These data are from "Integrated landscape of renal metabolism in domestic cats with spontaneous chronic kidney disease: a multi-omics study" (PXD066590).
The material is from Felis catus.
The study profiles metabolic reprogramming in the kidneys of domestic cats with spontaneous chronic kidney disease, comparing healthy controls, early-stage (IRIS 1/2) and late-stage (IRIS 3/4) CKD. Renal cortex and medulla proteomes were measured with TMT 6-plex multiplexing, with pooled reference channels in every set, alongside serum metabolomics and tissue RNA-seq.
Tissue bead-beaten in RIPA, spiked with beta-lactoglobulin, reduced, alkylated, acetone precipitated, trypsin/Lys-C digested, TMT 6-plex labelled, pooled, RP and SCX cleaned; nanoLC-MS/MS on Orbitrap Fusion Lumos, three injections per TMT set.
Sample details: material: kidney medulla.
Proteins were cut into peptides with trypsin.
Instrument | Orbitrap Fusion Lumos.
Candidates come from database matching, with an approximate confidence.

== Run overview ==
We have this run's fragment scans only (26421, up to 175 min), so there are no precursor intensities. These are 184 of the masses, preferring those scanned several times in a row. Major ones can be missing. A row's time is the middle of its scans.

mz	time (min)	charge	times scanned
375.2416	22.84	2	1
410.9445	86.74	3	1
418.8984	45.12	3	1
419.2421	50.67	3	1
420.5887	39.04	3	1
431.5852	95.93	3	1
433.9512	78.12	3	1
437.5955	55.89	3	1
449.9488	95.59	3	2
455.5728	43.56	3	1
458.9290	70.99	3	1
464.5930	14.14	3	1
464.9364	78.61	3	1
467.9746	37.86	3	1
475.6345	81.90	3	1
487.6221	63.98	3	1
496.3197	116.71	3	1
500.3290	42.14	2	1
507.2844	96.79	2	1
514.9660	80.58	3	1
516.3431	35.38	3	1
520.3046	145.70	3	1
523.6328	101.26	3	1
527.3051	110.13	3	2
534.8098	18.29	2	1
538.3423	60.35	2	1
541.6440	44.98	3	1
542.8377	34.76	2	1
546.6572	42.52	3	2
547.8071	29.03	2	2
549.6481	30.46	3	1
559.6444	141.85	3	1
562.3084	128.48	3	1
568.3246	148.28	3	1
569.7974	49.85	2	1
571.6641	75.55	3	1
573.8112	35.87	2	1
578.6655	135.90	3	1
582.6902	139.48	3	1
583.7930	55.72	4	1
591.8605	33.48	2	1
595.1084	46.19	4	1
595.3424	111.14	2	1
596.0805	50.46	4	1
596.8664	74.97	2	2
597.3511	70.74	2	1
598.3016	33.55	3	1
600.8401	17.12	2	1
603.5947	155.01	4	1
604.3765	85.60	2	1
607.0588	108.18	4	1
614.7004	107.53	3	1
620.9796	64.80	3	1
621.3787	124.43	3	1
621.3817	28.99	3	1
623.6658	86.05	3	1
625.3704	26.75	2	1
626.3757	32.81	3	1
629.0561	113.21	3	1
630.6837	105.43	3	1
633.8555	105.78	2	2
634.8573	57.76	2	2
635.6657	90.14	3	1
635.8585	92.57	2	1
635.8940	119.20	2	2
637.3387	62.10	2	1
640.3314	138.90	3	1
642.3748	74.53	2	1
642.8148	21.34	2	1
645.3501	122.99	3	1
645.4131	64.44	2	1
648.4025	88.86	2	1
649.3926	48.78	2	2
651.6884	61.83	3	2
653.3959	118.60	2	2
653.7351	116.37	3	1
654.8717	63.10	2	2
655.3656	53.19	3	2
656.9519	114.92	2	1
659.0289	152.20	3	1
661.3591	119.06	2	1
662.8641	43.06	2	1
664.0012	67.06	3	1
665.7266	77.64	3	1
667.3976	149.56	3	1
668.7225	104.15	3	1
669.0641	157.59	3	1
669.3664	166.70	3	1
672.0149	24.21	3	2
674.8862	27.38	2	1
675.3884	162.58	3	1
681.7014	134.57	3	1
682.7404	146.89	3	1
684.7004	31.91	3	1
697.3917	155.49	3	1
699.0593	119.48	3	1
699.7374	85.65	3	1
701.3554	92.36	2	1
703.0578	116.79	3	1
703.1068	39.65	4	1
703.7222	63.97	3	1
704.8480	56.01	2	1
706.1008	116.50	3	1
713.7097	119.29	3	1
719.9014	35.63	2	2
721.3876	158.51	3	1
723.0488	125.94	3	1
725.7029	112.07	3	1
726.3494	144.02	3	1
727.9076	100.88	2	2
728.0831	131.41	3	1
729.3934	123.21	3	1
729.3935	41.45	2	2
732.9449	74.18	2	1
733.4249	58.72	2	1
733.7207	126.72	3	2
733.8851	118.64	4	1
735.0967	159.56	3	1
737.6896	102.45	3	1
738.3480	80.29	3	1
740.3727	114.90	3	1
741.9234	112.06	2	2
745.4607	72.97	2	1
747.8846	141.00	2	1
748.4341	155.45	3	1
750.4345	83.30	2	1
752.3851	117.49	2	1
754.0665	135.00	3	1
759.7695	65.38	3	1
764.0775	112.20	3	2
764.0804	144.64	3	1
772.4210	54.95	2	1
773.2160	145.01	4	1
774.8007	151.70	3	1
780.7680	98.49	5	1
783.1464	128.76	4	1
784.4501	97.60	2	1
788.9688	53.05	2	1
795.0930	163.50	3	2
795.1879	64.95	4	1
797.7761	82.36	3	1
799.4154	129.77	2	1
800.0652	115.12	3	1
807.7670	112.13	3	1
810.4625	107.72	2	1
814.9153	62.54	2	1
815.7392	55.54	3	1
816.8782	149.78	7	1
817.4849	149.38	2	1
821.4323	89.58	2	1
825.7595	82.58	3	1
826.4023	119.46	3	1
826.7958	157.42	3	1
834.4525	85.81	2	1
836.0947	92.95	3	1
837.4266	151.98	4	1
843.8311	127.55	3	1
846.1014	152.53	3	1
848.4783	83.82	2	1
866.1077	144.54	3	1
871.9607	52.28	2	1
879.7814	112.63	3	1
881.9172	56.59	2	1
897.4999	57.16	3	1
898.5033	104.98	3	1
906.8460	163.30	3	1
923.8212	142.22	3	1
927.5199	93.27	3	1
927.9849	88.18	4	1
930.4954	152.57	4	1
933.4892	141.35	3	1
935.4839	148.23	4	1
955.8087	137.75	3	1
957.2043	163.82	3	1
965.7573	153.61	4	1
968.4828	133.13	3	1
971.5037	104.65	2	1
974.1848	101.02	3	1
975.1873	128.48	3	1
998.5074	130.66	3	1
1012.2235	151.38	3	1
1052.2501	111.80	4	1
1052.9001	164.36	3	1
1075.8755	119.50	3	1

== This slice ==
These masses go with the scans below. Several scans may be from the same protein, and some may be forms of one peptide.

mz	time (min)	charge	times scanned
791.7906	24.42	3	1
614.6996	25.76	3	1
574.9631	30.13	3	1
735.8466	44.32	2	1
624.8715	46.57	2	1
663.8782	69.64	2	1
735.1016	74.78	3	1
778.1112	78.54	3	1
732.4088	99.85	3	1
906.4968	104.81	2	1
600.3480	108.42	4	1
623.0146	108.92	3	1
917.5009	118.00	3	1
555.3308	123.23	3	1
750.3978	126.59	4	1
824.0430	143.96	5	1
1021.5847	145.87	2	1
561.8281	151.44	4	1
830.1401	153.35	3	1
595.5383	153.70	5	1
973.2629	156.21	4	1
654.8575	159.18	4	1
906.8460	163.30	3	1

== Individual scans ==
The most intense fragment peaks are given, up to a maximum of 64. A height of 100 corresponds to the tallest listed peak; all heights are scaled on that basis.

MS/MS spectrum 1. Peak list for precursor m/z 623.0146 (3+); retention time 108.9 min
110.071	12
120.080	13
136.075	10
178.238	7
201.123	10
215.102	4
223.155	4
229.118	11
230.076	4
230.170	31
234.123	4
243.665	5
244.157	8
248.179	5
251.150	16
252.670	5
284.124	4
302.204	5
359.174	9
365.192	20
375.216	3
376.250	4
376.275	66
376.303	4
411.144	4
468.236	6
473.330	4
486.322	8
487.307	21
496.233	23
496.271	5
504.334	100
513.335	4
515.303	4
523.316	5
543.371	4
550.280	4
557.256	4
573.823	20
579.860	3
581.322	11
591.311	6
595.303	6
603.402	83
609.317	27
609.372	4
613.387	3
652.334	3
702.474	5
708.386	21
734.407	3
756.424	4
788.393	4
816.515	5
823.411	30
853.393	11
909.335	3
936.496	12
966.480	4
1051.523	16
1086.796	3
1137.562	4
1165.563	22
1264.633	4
Peak assignments:
110.071: immonium H
201.123: internal-DL-CO
215.102: internal-VD
223.155: a2
229.118: internal-DL
230.076: internal-DN
230.170: intact tag
244.157: y2-NH3(2+)
251.150: b2
252.670: y2(2+)
302.204: y3(2+)
359.174: internal-NMI
365.192: b3
376.275: y1
468.236: a4
486.322: y2-H2O
487.307: y2-NH3
496.233: b4
504.334: y2
581.322: a5
591.311: b5-H2O
603.402: y3
609.317: b5
702.474: y4
708.386: b6
816.515: y5
823.411: b7
936.496: b8
1051.523: b9
1165.563: b10
1264.633: b11
Best candidate: LHNMIVDLDNVVQK(+229.16)
Confidence: 0.99

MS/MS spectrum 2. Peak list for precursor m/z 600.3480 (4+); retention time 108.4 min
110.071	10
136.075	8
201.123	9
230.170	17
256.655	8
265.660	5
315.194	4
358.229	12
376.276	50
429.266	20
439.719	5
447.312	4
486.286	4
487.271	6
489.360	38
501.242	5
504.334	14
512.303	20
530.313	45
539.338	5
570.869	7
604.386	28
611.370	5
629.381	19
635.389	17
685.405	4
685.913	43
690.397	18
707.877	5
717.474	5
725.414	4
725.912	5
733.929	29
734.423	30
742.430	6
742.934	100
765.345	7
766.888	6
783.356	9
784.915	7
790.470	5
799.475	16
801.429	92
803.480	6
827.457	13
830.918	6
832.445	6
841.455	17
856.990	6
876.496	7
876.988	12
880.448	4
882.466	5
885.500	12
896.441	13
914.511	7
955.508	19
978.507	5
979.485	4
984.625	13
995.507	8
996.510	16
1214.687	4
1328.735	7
Peak assignments:
201.123: internal-TV
230.170: intact tag
358.229: b1
376.276: y1
429.266: b2
489.360: y2
501.242: internal-NTER
512.303: b3-H2O
530.313: b3
570.869: y8(2+)
604.386: y3
611.370: b4-H2O
629.381: b4
635.389: y9(2+)
685.913: y10(2+)
707.877: b11(2+)
717.474: y4
733.929: y11-H2O(2+)
734.423: y11-NH3(2+)
742.934: y11(2+)
784.915: b13(2+)
790.470: y12-H2O(2+)
799.475: y12(2+)
801.429: b6
832.445: b14-H2O(2+)
841.455: b14(2+)
856.990: y13(2+)
876.496: y14-H2O(2+)
876.988: y14-NH3(2+)
885.500: y14(2+)
914.511: b7
955.508: b16(2+)
984.625: y7
Best candidate: (+229.16)-QATVGDINTERPGLLDLK(+229.16)
Confidence: 0.99

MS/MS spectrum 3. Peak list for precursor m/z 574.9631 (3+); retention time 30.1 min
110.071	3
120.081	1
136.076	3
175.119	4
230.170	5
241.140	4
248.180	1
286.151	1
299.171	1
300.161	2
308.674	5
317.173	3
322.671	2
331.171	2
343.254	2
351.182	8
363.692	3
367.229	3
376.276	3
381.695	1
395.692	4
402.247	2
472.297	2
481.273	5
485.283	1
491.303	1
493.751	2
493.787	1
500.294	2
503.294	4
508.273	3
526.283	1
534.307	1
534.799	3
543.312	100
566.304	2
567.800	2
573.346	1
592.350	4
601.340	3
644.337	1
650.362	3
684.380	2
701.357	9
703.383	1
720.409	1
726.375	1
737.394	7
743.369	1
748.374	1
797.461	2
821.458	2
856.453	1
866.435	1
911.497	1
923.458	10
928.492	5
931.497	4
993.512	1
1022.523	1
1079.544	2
Peak assignments:
110.071: immonium H
120.081: immonium F
136.076: immonium Y
175.119: y1
230.170: intact tag
241.140: b2(2+)
286.151: y2-NH3
317.173: y5-NH3(2+)
322.671: b3(2+)
351.182: b4(2+)
367.229: b1
402.247: y3
481.273: b2
485.283: y4-H2O
493.751: b7(2+)
503.294: y4
644.337: b3
650.362: y5
701.357: b4
737.394: y6
866.435: y7
923.458: y8
1022.523: y9
1079.544: y10
Best candidate: (+229.16)-HNYGVGESFTVQR
Confidence: 0.99

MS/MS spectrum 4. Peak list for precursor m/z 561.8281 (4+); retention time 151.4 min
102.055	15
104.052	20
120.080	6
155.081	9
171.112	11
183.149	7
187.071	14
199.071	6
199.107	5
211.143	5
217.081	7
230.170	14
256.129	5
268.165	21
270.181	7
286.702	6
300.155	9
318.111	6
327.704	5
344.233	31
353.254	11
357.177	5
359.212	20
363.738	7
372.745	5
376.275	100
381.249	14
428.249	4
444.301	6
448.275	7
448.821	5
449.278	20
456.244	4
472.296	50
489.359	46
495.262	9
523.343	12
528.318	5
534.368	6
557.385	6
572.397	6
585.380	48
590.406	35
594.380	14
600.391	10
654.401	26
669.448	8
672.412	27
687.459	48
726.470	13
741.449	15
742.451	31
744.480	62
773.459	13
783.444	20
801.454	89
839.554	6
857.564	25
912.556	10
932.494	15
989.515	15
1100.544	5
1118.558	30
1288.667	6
Peak assignments:
102.055: immonium E
104.052: immonium M
155.081: internal-GP
171.112: internal-LG
187.071: internal-GE
199.071: internal-SE-H2O
199.107: internal-PT
217.081: internal-SE
230.170: intact tag
256.129: internal-GPT
268.165: internal-LGP
270.181: internal-LGV
286.702: y3-H2O(2+)
300.155: internal-GEL
318.111: internal-EMG
344.233: y4(2+)
357.177: internal-GELG
359.212: b1
363.738: y5-H2O(2+)
372.745: y5(2+)
376.275: y1
444.301: a2
472.296: b2
489.359: y2
557.385: a3
572.397: y3-H2O
585.380: b3
590.406: y3
654.401: b4-H2O
669.448: y4-H2O
672.412: b4
687.459: y4
726.470: y5-H2O
744.480: y5
773.459: a5
783.444: b5-H2O
801.454: b5
839.554: y6-H2O
857.564: y6
932.494: b6
989.515: b7
1100.544: b8-H2O
1118.558: b8
1288.667: b10
Best candidate: (+229.16)-EIISEMGELGVLGPTIK(+229.16)
Confidence: 0.99

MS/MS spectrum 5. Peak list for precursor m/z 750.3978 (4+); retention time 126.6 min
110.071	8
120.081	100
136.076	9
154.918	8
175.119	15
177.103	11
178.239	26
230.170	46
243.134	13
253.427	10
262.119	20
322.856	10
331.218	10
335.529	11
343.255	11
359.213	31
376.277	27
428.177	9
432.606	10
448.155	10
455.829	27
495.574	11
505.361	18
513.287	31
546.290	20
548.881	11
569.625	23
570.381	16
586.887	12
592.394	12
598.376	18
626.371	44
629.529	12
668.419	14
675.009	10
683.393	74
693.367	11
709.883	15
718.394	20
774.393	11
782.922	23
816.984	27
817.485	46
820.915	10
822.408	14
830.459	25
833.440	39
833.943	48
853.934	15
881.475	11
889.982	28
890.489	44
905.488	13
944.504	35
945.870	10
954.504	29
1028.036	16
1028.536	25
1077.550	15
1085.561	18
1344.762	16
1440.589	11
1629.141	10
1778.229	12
Peak assignments:
120.081: immonium F
175.119: y1
230.170: intact tag
243.134: internal-EL
262.119: internal-FN
331.218: a1
359.213: b1
513.287: b3
598.376: a4
626.371: b4
683.393: b5
693.367: y6
709.883: y10-NH3(2+)
718.394: y10(2+)
782.922: y11(2+)
822.408: y7
830.459: b6
833.440: y12(2+)
833.943: y12(2+)+i
881.475: y13-NH3(2+)
889.982: y13(2+)
890.489: y13(2+)+i
944.504: b7
954.504: y14(2+)
1028.036: y15(2+)
1028.536: y15(2+)+i
Best candidate: (+229.16)-EPGLGFNFELTEQQK(+229.16)EFQATAR
Confidence: 0.99

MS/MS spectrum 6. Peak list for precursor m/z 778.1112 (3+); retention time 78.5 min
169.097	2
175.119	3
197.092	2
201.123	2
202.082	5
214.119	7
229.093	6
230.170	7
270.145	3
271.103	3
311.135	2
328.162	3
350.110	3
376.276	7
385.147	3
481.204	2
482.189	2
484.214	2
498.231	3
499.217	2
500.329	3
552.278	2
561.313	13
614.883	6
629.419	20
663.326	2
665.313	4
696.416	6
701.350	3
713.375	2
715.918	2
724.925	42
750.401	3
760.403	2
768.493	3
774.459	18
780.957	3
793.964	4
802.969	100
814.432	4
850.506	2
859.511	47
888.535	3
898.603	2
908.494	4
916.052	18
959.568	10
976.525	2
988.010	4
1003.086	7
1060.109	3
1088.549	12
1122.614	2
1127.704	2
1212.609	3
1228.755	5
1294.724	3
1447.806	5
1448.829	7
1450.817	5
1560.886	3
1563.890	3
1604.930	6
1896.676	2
Peak assignments: no assignments
Best candidate: not identified

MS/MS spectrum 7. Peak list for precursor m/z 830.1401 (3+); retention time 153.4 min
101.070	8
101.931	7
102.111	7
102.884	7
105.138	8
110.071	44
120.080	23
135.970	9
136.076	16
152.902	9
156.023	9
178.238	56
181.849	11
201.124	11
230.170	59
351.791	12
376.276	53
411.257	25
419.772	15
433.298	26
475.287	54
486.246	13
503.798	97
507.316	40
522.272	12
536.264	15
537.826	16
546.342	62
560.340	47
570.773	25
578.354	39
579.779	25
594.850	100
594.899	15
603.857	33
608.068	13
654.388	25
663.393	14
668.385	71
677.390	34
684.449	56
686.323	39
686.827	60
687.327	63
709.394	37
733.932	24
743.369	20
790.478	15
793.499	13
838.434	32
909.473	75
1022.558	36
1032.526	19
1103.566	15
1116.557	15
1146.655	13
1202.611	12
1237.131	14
Peak assignments:
101.070: immonium Q
110.071: immonium H
120.080: immonium F
201.124: internal-IS
230.170: intact tag
376.276: y1
411.257: b5(2+)
475.287: b6(2+)
503.798: b7(2+)
507.316: y2
560.340: b8(2+)
578.354: y3
594.850: b9-H2O(2+)
603.857: b9(2+)
668.385: b10-H2O(2+)
677.390: b10(2+)
684.449: b4
709.394: y4
733.932: b11(2+)
790.478: b12(2+)
838.434: y5
909.473: y6
1022.558: y7
Best candidate: (+229.16)-LLVEHQGISFLLAEMAMK(+229.16)
Confidence: 0.99

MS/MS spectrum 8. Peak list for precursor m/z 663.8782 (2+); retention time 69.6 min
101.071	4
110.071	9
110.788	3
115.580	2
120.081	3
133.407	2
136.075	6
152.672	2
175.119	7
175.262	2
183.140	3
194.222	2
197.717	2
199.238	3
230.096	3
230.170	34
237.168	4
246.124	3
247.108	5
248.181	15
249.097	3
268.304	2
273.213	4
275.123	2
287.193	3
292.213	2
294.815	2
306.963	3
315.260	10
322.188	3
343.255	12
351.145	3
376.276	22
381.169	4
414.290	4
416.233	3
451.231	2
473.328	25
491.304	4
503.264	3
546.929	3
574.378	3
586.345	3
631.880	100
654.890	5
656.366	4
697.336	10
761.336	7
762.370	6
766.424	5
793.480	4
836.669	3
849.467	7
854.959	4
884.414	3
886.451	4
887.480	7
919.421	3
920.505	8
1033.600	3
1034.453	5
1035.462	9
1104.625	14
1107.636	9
Peak assignments:
120.081: immonium F
230.170: intact tag
315.260: a1
343.255: b1
376.276: y1
414.290: b2
491.304: y2
631.880: parent-CH4SO(2+)
766.424: y5
849.467: y6-CH4SO
887.480: b7-CH4SO
920.505: y7-CH4SO
Best candidate: (+229.16)-IAM(+15.99)GAFDK(+229.16)
Confidence: 0.90

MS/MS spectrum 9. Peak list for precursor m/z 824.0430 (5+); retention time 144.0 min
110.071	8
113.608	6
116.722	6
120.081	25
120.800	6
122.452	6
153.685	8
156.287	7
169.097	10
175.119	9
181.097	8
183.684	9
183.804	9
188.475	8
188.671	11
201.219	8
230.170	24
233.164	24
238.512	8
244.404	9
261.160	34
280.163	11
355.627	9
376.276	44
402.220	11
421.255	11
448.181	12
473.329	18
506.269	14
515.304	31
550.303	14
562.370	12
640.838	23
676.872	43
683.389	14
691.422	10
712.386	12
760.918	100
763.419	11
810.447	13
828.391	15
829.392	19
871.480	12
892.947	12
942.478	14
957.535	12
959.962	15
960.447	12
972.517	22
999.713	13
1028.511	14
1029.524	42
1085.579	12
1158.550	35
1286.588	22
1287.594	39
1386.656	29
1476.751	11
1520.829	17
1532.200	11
Peak assignments:
110.071: immonium H
169.097: internal-PA
230.170: intact tag
376.276: y1
402.220: b2
515.304: b3
562.370: y3
676.872: y10(2+)
683.389: b5
691.422: y4
712.386: y11(2+)
760.918: y12(2+)
810.447: y13(2+)
871.480: b7
957.535: y6
972.517: b8
1029.524: b9
1085.579: y7
1520.829: y12
Best candidate: (+229.16)-GDIPASTTGPTAAAQIISAAGDTLSVPAPAVQHEESVK(+229.16)
Confidence: 0.90

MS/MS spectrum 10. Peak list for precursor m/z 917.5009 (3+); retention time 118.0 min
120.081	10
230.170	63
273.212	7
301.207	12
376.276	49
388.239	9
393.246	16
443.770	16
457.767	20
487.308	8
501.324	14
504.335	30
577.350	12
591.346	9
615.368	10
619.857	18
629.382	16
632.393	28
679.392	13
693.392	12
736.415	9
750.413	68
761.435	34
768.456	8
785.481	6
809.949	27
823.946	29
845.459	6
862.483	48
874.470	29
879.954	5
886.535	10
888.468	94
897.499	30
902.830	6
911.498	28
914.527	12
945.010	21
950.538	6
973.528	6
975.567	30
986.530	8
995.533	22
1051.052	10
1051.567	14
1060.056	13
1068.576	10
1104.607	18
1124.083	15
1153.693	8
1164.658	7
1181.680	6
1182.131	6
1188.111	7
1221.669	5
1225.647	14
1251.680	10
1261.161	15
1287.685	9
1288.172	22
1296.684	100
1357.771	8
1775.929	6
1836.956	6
Peak assignments:
120.081: immonium F
230.170: intact tag
273.212: a1
301.207: b1
376.276: y1
388.239: b2
393.246: b5(2+)
457.767: b6(2+)
487.308: y2-NH3
501.324: b3
504.335: y2
591.346: b9(2+)
615.368: y3-NH3
619.857: b10(2+)
629.382: b4
632.393: y3
693.392: b11(2+)
750.413: b12(2+)
761.435: y4
768.456: b5-NH3
785.481: b5
823.946: b13(2+)
845.459: y5-NH3
862.483: y5
879.954: b14-NH3(2+)
886.535: a6
888.468: b14(2+)
897.499: b6-NH3
911.498: parent-H2O(3+)
914.527: b6
945.010: b15(2+)
975.567: y6
986.530: b16-H2O(2+)
995.533: b16(2+)
1051.052: b17-H2O(2+)
1051.567: b8-NH3
1060.056: b17(2+)
1104.607: y7
1124.083: b18(2+)
1153.693: a9
1164.658: b9-NH3
1181.680: b9
1182.131: y18(2+)
1188.111: b19(2+)
1221.669: b10-NH3
1225.647: y19(2+)
1251.680: y8
1775.929: b14
1836.956: y14
Best candidate: (+229.16)-ASLQREPGLGFNFELTEQQK(+229.16)
Confidence: 0.99

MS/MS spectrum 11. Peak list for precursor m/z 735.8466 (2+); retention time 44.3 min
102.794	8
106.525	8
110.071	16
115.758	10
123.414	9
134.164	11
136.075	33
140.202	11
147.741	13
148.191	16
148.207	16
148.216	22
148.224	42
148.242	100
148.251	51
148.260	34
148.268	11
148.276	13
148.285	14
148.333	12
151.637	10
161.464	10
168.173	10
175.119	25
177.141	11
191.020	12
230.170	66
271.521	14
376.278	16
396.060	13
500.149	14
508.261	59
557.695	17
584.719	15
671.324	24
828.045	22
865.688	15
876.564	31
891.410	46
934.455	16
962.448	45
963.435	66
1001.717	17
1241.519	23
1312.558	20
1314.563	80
Peak assignments:
136.075: immonium Y
175.119: y1
230.170: intact tag
508.261: b2
671.324: b3
891.410: b5
934.455: a6
962.448: b6
963.435: y8
Best candidate: (+229.16)-YDYYGAYGNR
Confidence: 0.99

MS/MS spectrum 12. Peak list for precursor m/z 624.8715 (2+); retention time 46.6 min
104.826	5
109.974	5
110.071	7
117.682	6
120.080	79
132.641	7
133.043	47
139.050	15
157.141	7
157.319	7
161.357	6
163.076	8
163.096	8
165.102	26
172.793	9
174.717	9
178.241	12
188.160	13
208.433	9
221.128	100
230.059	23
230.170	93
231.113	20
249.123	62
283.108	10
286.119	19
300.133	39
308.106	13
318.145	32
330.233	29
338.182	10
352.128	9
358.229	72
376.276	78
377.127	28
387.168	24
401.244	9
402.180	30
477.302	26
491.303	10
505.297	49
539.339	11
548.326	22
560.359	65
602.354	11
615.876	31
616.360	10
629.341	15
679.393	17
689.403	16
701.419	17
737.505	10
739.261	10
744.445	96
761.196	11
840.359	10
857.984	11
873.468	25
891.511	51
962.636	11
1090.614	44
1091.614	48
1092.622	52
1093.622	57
Peak assignments:
120.080: immonium F
230.170: intact tag
330.233: a1
358.229: b1
376.276: y1
477.302: a2
491.303: y2
505.297: b2
548.326: y3
602.354: b3
616.360: parent-NH3(2+)
701.419: b4
744.445: y5
873.468: b6
891.511: y6
Best candidate: (+229.16)-QFPVGDK(+229.16)
Confidence: 0.99

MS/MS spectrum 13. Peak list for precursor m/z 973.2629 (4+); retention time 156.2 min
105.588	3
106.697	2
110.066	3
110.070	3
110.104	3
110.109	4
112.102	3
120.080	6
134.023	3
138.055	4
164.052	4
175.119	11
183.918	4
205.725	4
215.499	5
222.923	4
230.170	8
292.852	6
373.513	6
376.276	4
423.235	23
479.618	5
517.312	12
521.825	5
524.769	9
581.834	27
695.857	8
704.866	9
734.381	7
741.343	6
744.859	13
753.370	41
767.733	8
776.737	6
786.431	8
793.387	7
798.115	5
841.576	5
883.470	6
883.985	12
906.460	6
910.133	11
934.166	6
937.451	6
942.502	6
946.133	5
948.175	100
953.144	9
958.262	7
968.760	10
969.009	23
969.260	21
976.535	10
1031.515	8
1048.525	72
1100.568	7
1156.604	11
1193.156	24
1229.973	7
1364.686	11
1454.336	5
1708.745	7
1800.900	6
Peak assignments:
120.080: immonium F
175.119: y1
230.170: intact tag
423.235: y3
517.312: y8(2+)
524.769: b7(2+)
581.834: y9(2+)
695.857: b9(2+)
744.859: b10-NH3(2+)
753.370: b10(2+)
776.737: b17(3+)
786.431: b5
793.387: b11-NH3(2+)
906.460: b13-NH3(2+)
910.133: b21(3+)
948.175: y23(3+)
953.144: b22(3+)
968.760: parent-H2O(4+)
969.009: parent-NH3(4+)
969.260: parent-NH3(4+)+i
1048.525: b7
1100.568: b16(2+)
1156.604: b27(3+)
1193.156: y20(2+)
1364.686: b21(2+)
Best candidate: (+229.16)-SSRPEFDWRDPLLLEEQLTADEILIRDTFR
Confidence: 0.90

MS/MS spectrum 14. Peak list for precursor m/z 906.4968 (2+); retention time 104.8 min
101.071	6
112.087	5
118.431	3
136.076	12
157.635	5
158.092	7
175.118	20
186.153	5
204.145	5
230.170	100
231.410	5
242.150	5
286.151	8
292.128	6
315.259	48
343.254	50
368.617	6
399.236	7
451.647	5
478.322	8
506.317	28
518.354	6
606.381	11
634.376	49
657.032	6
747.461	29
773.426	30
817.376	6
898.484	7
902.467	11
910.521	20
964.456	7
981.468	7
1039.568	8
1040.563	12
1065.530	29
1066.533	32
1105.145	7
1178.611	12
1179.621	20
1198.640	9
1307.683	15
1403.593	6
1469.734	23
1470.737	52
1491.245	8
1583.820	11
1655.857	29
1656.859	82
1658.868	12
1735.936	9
Peak assignments:
101.071: immonium Q
112.087: immonium R-NH3
136.076: immonium Y
158.092: y1-NH3
175.118: y1
230.170: intact tag
242.150: internal-QI
286.151: y2-NH3
292.128: internal-YQ
315.259: a1
343.254: b1
399.236: y3-NH3
478.322: a2
506.317: b2
606.381: a3
634.376: b3
747.461: b4
773.426: y7
902.467: y8
910.521: b5
1039.568: b6
1065.530: y9
1066.533: y9+i
1178.611: y10
1179.621: b8-H2O
1469.734: y12
Best candidate: (+229.16)-IYQIYEGTAQIQR
Confidence: 0.99

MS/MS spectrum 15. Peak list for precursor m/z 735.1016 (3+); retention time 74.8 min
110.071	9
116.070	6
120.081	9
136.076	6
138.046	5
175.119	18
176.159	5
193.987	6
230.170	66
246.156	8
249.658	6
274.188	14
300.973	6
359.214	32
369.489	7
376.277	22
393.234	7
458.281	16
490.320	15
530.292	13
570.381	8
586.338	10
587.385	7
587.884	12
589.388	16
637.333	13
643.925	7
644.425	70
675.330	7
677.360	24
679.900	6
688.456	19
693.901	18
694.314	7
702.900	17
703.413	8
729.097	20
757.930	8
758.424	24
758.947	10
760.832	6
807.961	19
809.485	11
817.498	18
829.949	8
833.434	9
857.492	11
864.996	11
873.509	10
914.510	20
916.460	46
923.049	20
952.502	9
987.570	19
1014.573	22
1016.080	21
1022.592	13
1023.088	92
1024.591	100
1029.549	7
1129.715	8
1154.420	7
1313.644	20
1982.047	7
Peak assignments:
230.170: intact tag
359.214: b1
376.277: y1
458.281: b2
490.320: y2
586.338: b3
587.884: y6(2+)
589.388: y3
644.425: y7(2+)
688.456: y4
693.901: b8(2+)
729.097: parent-H2O(3+)
758.424: b9(2+)
807.961: b10(2+)
809.485: y10(2+)
817.498: y5
857.492: b11(2+)
864.996: y11-NH3(2+)
873.509: y11(2+)
914.510: b12(2+)
916.460: b6
923.049: y12(2+)
1029.549: b7
Best candidate: (+229.16)-EVQTNDLK(+229.16)EVVNK(+229.16)
Confidence: 0.99

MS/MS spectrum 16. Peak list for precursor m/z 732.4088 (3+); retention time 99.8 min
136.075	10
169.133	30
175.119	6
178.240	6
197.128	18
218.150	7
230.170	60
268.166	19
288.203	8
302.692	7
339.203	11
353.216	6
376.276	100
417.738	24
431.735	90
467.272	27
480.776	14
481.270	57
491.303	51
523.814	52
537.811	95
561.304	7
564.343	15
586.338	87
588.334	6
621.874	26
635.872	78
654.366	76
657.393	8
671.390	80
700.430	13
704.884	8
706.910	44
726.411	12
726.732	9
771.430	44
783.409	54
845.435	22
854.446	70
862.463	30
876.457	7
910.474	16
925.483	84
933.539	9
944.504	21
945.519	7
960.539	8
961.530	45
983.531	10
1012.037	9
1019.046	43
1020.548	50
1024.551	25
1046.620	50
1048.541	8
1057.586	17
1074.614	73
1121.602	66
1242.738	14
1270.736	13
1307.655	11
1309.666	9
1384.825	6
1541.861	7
Peak assignments:
136.075: immonium Y
169.133: internal-PV-CO
197.128: internal-PV
230.170: intact tag
268.166: internal-PVA
302.692: b3(2+)
339.203: internal-PVAA
376.276: y1
431.735: b5(2+)
481.270: b6(2+)
491.303: y2
537.811: b7(2+)
561.304: y8(2+)
586.338: b8(2+)
635.872: b9(2+)
654.366: y3
671.390: b10(2+)
706.910: b11(2+)
726.411: parent-H2O(3+)
726.732: parent-NH3(3+)
771.430: b12(2+)
783.409: y4
845.435: b5-NH3
854.446: y5
862.463: b5
910.474: b14(2+)
925.483: y6
933.539: a6
944.504: b6-NH3
961.530: b6
1024.551: y7
1046.620: a7
1057.586: b7-NH3
1074.614: b7
1121.602: y8
1242.738: a9
1270.736: b9
1541.861: b12
Best candidate: (+229.16)-FAREEVIPVAAEYDK(+229.16)
Confidence: 0.99

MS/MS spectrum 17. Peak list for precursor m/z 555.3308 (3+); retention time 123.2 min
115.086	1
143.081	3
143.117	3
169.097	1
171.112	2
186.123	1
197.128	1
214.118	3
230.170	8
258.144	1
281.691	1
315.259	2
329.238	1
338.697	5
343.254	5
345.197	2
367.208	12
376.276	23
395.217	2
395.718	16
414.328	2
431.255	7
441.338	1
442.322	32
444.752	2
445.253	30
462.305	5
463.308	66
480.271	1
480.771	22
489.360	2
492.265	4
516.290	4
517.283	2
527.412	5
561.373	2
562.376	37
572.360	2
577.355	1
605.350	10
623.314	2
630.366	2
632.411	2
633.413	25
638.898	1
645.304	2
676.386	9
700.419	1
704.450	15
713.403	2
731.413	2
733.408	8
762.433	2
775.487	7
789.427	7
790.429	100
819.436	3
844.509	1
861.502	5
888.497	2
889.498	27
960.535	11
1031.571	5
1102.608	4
Peak assignments:
115.086: internal-AA-CO
143.081: internal-AA
143.117: internal-VA-CO
171.112: internal-VA
214.118: internal-GGV
230.170: intact tag
258.144: internal-AVS
281.691: y3(2+)
345.197: b1
376.276: y1
463.308: y2
492.265: b2
562.376: y3
577.355: a3
605.350: b3
633.413: y4
676.386: b4
704.450: y5
733.408: b5
762.433: a6
775.487: y6
790.429: b6
861.502: a7
889.498: b7
960.535: b8
1031.571: b9
1102.608: b10
Best candidate: (+229.16)-DFLAGGVAAAVSK(+229.16)
Confidence: 0.99

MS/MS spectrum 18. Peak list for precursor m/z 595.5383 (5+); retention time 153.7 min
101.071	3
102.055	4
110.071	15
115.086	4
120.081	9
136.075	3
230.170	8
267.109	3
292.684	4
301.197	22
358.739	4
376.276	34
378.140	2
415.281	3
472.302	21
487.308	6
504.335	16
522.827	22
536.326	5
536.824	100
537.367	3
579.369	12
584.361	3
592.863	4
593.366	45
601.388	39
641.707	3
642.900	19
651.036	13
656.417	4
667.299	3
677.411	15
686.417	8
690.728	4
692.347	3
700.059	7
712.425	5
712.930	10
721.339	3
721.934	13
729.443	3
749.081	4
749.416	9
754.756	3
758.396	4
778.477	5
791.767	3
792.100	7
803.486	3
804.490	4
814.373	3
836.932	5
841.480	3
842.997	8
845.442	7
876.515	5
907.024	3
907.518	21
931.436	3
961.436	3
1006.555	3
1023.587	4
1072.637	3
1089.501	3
Peak assignments:
101.071: immonium Q
102.055: immonium E
110.071: immonium H
120.081: immonium F
230.170: intact tag
267.109: internal-EH
292.684: y3-NH3(2+)
301.197: y3(2+)
358.739: b2(2+)
376.276: y1
415.281: b3(2+)
472.302: b4(2+)
487.308: y2-NH3
504.335: y2
536.824: b5(2+)
584.361: y3-NH3
593.366: b6(2+)
601.388: y3
642.900: b7(2+)
651.036: b13(3+)
677.411: b8-H2O(2+)
686.417: b8(2+)
700.059: b14(3+)
712.425: y4-NH3
712.930: b9-H2O(2+)
721.934: b9(2+)
729.443: y4
749.081: b15(3+)
749.416: b15(3+)+i
778.477: b10(2+)
791.767: b16(3+)
836.932: y12-NH3(2+)
842.997: b11(2+)
845.442: y12(2+)
876.515: y5
907.518: b12(2+)
1006.555: y6-NH3
1023.587: y6
1072.637: b5
Best candidate: (+229.16)-K(+229.16)ELNELVSAIEEHFFQPQK(+229.16)
Confidence: 0.99

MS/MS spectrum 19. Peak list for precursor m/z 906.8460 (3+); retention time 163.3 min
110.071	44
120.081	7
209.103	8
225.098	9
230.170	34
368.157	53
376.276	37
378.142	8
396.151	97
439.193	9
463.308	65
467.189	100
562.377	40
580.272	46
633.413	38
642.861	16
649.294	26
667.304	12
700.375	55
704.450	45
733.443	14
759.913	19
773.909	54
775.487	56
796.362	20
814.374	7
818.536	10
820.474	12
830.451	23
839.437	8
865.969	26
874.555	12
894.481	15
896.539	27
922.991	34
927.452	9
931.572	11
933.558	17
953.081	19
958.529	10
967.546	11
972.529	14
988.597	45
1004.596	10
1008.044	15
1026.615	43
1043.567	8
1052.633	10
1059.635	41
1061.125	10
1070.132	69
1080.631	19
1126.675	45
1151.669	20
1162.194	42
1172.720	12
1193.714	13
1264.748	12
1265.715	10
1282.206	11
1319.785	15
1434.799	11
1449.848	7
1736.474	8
Compared with scan 17, this peptide measures about 1054.55 Da heavier. The peaks in common include that scan's y1, y2, y3, y4, y5 and y6.
Peak assignments:
110.071: immonium H
120.081: immonium F
209.103: internal-HA
230.170: intact tag
368.157: a3
376.276: y1
378.142: b3-H2O
396.151: b3
439.193: a4
463.308: y2
467.189: b4
562.377: y3
580.272: b5
633.413: y4
642.861: b9(2+)
649.294: b6-H2O
667.304: b6
700.375: b10(2+)
704.450: y5
733.443: internal-FLK(+229.16)D
773.909: b11(2+)
775.487: y6
796.362: b7-H2O
814.374: b7
830.451: b12(2+)
865.969: b13(2+)
874.555: y7
894.481: b14(2+)
896.539: y14(2+)
922.991: b15(2+)
927.452: b8
931.572: y8
953.081: y15(2+)
972.529: b16(2+)
988.597: y9
1008.044: b17(2+)
1026.615: y16(2+)
1043.567: b18(2+)
1059.635: y10
1061.125: y17-H2O(2+)
1070.132: y17(2+)
1126.675: y18(2+)
1162.194: y19(2+)
1172.720: y11
1319.785: y12
Best candidate: (+42.01)-TDHALSFLK(+229.16)DFLAGGVAAAVSK(+229.16)
Confidence: 0.99

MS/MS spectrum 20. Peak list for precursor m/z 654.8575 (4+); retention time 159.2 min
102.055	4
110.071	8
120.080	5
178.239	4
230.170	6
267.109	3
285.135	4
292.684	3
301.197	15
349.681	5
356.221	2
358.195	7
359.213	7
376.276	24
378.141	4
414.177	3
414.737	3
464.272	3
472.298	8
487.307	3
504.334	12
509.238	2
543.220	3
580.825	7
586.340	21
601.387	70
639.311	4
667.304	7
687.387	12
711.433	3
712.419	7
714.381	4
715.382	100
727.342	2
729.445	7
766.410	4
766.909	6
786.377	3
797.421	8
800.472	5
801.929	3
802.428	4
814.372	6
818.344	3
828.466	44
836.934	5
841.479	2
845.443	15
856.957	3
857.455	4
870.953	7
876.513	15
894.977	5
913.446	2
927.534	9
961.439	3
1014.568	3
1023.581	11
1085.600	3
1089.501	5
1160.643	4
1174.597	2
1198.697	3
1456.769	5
Compared with scan 18, this peptide measures about 357.25 Da lighter. The peaks in common include that scan's y1, y2, y3, y3(2+), y4, y5, y6 and y12(2+). Moved by the same mass: that scan's b5 to 715.382 (b4 here).
Peak assignments:
102.055: immonium E
110.071: immonium H
120.080: immonium F
230.170: intact tag
267.109: internal-EH
285.135: internal-HF
292.684: y3-NH3(2+)
301.197: y3(2+)
359.213: b1
376.276: y1
414.177: internal-EHF
472.298: b2
487.307: y2-NH3
504.334: y2
509.238: internal-IEEH
543.220: internal-EEHF
580.825: y7(2+)
586.340: b3
601.387: y3
687.387: a4
711.433: y4-H2O
712.419: y4-NH3
715.382: b4
729.445: y4
766.410: y10(2+)
766.909: y10(2+)+i
797.421: b12(2+)
800.472: a5
801.929: y11(2+)
802.428: y11(2+)+i
828.466: b5
836.934: y12-NH3(2+)
845.443: y12(2+)
870.953: b13(2+)
876.513: y5
894.977: y13(2+)
927.534: b6
1014.568: b7
1023.581: y6
1085.600: b8
1160.643: y7
1198.697: b9
1456.769: b11
Best candidate: (+229.16)-ELNELVSAIEEHFFQPQK(+229.16)
Confidence: 0.99

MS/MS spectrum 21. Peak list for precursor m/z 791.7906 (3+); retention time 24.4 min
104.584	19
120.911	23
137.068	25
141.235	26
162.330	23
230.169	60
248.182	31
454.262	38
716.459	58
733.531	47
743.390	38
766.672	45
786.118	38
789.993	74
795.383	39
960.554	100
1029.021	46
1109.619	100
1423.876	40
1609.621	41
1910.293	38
Peak assignments:
230.169: intact tag
454.262: b2
716.459: y6(2+)
733.531: y2
786.118: parent-NH3(3+)
789.993: y7(2+)
795.383: b5
960.554: y10(2+)
Best candidate: (+229.16)-SHPEDFPEK(+229.16)DK(+229.16)K(+229.16)
Confidence: 0.90

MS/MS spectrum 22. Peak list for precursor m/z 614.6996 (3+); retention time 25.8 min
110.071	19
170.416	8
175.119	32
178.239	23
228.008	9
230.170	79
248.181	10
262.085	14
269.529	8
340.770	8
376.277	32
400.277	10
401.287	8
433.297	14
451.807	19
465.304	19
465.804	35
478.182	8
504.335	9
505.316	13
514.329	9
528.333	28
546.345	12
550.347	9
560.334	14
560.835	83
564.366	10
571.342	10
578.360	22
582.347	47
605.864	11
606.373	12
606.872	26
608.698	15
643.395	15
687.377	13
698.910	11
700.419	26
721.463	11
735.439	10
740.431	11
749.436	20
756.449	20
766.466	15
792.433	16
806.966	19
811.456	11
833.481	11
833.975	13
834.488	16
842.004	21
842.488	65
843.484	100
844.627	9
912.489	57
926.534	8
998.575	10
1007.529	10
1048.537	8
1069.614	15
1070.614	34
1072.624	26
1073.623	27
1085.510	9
Peak assignments:
175.119: y1
230.170: intact tag
401.287: b3(2+)
465.804: b4(2+)
514.329: b5(2+)
578.360: b6(2+)
606.872: b7(2+)
608.698: parent-H2O(3+)
687.377: y7
698.910: b9(2+)
740.431: b10-H2O(2+)
749.436: b10(2+)
834.488: b12(2+)
912.489: y9
Best candidate: (+229.16)-TLK(+229.16)EPQGPSTVAR
Confidence: 0.99

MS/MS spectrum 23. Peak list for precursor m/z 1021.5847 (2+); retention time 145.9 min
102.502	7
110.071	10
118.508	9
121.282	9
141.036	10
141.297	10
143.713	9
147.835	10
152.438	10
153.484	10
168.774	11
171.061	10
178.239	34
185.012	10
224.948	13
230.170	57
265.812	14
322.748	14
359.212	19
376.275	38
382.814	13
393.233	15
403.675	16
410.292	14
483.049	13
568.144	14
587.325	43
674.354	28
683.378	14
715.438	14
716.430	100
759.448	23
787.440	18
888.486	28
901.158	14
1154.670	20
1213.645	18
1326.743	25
Peak assignments:
230.170: intact tag
359.212: b1
376.275: y1
587.325: b3
674.354: b4
716.430: y4
759.448: a5
787.440: b5
888.486: b6
1154.670: y8
1213.645: b9
1326.743: b10
Best candidate: (+229.16)-ELDSITPEVLPGWK(+229.16)
Confidence: 0.99

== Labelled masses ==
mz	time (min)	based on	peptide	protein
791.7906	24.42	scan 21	(+229.16)-SHPEDFPEK(+229.16)DK(+229.16)K(+229.16)	a variant or close relative of NADH dehydrogenase [ubiquinone] 1 subunit C2 (A0ABI8AGC1)
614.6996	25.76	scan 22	(+229.16)-TLK(+229.16)EPQGPSTVAR	SARDH
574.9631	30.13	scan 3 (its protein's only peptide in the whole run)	(+229.16)-HNYGVGESFTVQR	DRB (rests on one peptide)
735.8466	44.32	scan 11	(+229.16)-YDYYGAYGNR	SARDH
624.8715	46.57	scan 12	(+229.16)-QFPVGDK(+229.16)	PGM1
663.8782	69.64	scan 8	(+229.16)-IAM(+15.99)GAFDK(+229.16)	ALDH1A3
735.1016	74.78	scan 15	(+229.16)-EVQTNDLK(+229.16)EVVNK(+229.16)	RPS3A
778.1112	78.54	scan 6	not assigned	-
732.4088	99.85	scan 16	(+229.16)-FAREEVIPVAAEYDK(+229.16)	ALDH1A3
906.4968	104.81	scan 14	(+229.16)-IYQIYEGTAQIQR	ALDH1A3
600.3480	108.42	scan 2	(+229.16)-QATVGDINTERPGLLDLK(+229.16)	REEP5
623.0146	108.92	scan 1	LHNMIVDLDNVVQK(+229.16)	IMMT
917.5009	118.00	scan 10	(+229.16)-ASLQREPGLGFNFELTEQQK(+229.16)	ALDH1A3
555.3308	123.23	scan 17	(+229.16)-DFLAGGVAAAVSK(+229.16)	SLC25A4
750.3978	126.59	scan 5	(+229.16)-EPGLGFNFELTEQQK(+229.16)EFQATAR	ALDH1A3
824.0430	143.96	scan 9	(+229.16)-GDIPASTTGPTAAAQIISAAGDTLSVPAPAVQHEESVK(+229.16)	IMMT
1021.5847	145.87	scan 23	(+229.16)-ELDSITPEVLPGWK(+229.16)	IMMT
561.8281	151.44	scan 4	(+229.16)-EIISEMGELGVLGPTIK(+229.16)	GCDH
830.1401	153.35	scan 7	(+229.16)-LLVEHQGISFLLAEMAMK(+229.16)	ALDH1A3
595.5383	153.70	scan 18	(+229.16)-K(+229.16)ELNELVSAIEEHFFQPQK(+229.16)	PGM2
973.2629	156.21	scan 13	(+229.16)-SSRPEFDWRDPLLLEEQLTADEILIRDTFR	GCDH
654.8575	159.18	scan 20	(+229.16)-ELNELVSAIEEHFFQPQK(+229.16)	PGM2
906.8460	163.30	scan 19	(+42.01)-TDHALSFLK(+229.16)DFLAGGVAAAVSK(+229.16)	SLC25A4

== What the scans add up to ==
- Scans 1, 9 and 23: 3 peptides of MICOS complex subunit MIC60 (IMMT, A0ABI7VZU1). These scans cover residues 133-170, 330-343 and 371-384 of its 757 residues.
- Scans 4 and 13: 2 peptides of Glutaryl-CoA dehydrogenase, mitochondrial (GCDH, A0ABI8ART4). These scans cover residues 43-72 and 95-111 of its 438 residues.
- Scans 5, 7, 8, 10, 14 and 16: 6 peptides of Medium-chain specific acyl-CoA dehydrogenase, mitochondrial (ALDH1A3, A0ABI7Y1A1). These scans cover residues 87-113, 115-129, 332-339, 372-389 and 456-468 of its 481 residues.
- Scans 11 and 22: 2 peptides of Sarcosine dehydrogenase (SARDH, A0ABI7VTS0). These scans cover residues 115-127 and 592-601 of its 988 residues.
- Scans 17 and 19: 2 peptides of ADP/ATP translocase (SLC25A4, A0ABI7X1I6). These scans cover residues 2-23 of its 298 residues.
- Scans 18 and 20: 2 peptides of Phosphoglucomutase 2 (PGM2, A0ABI7YVM4). These scans cover residues 586-604 of its 612 residues.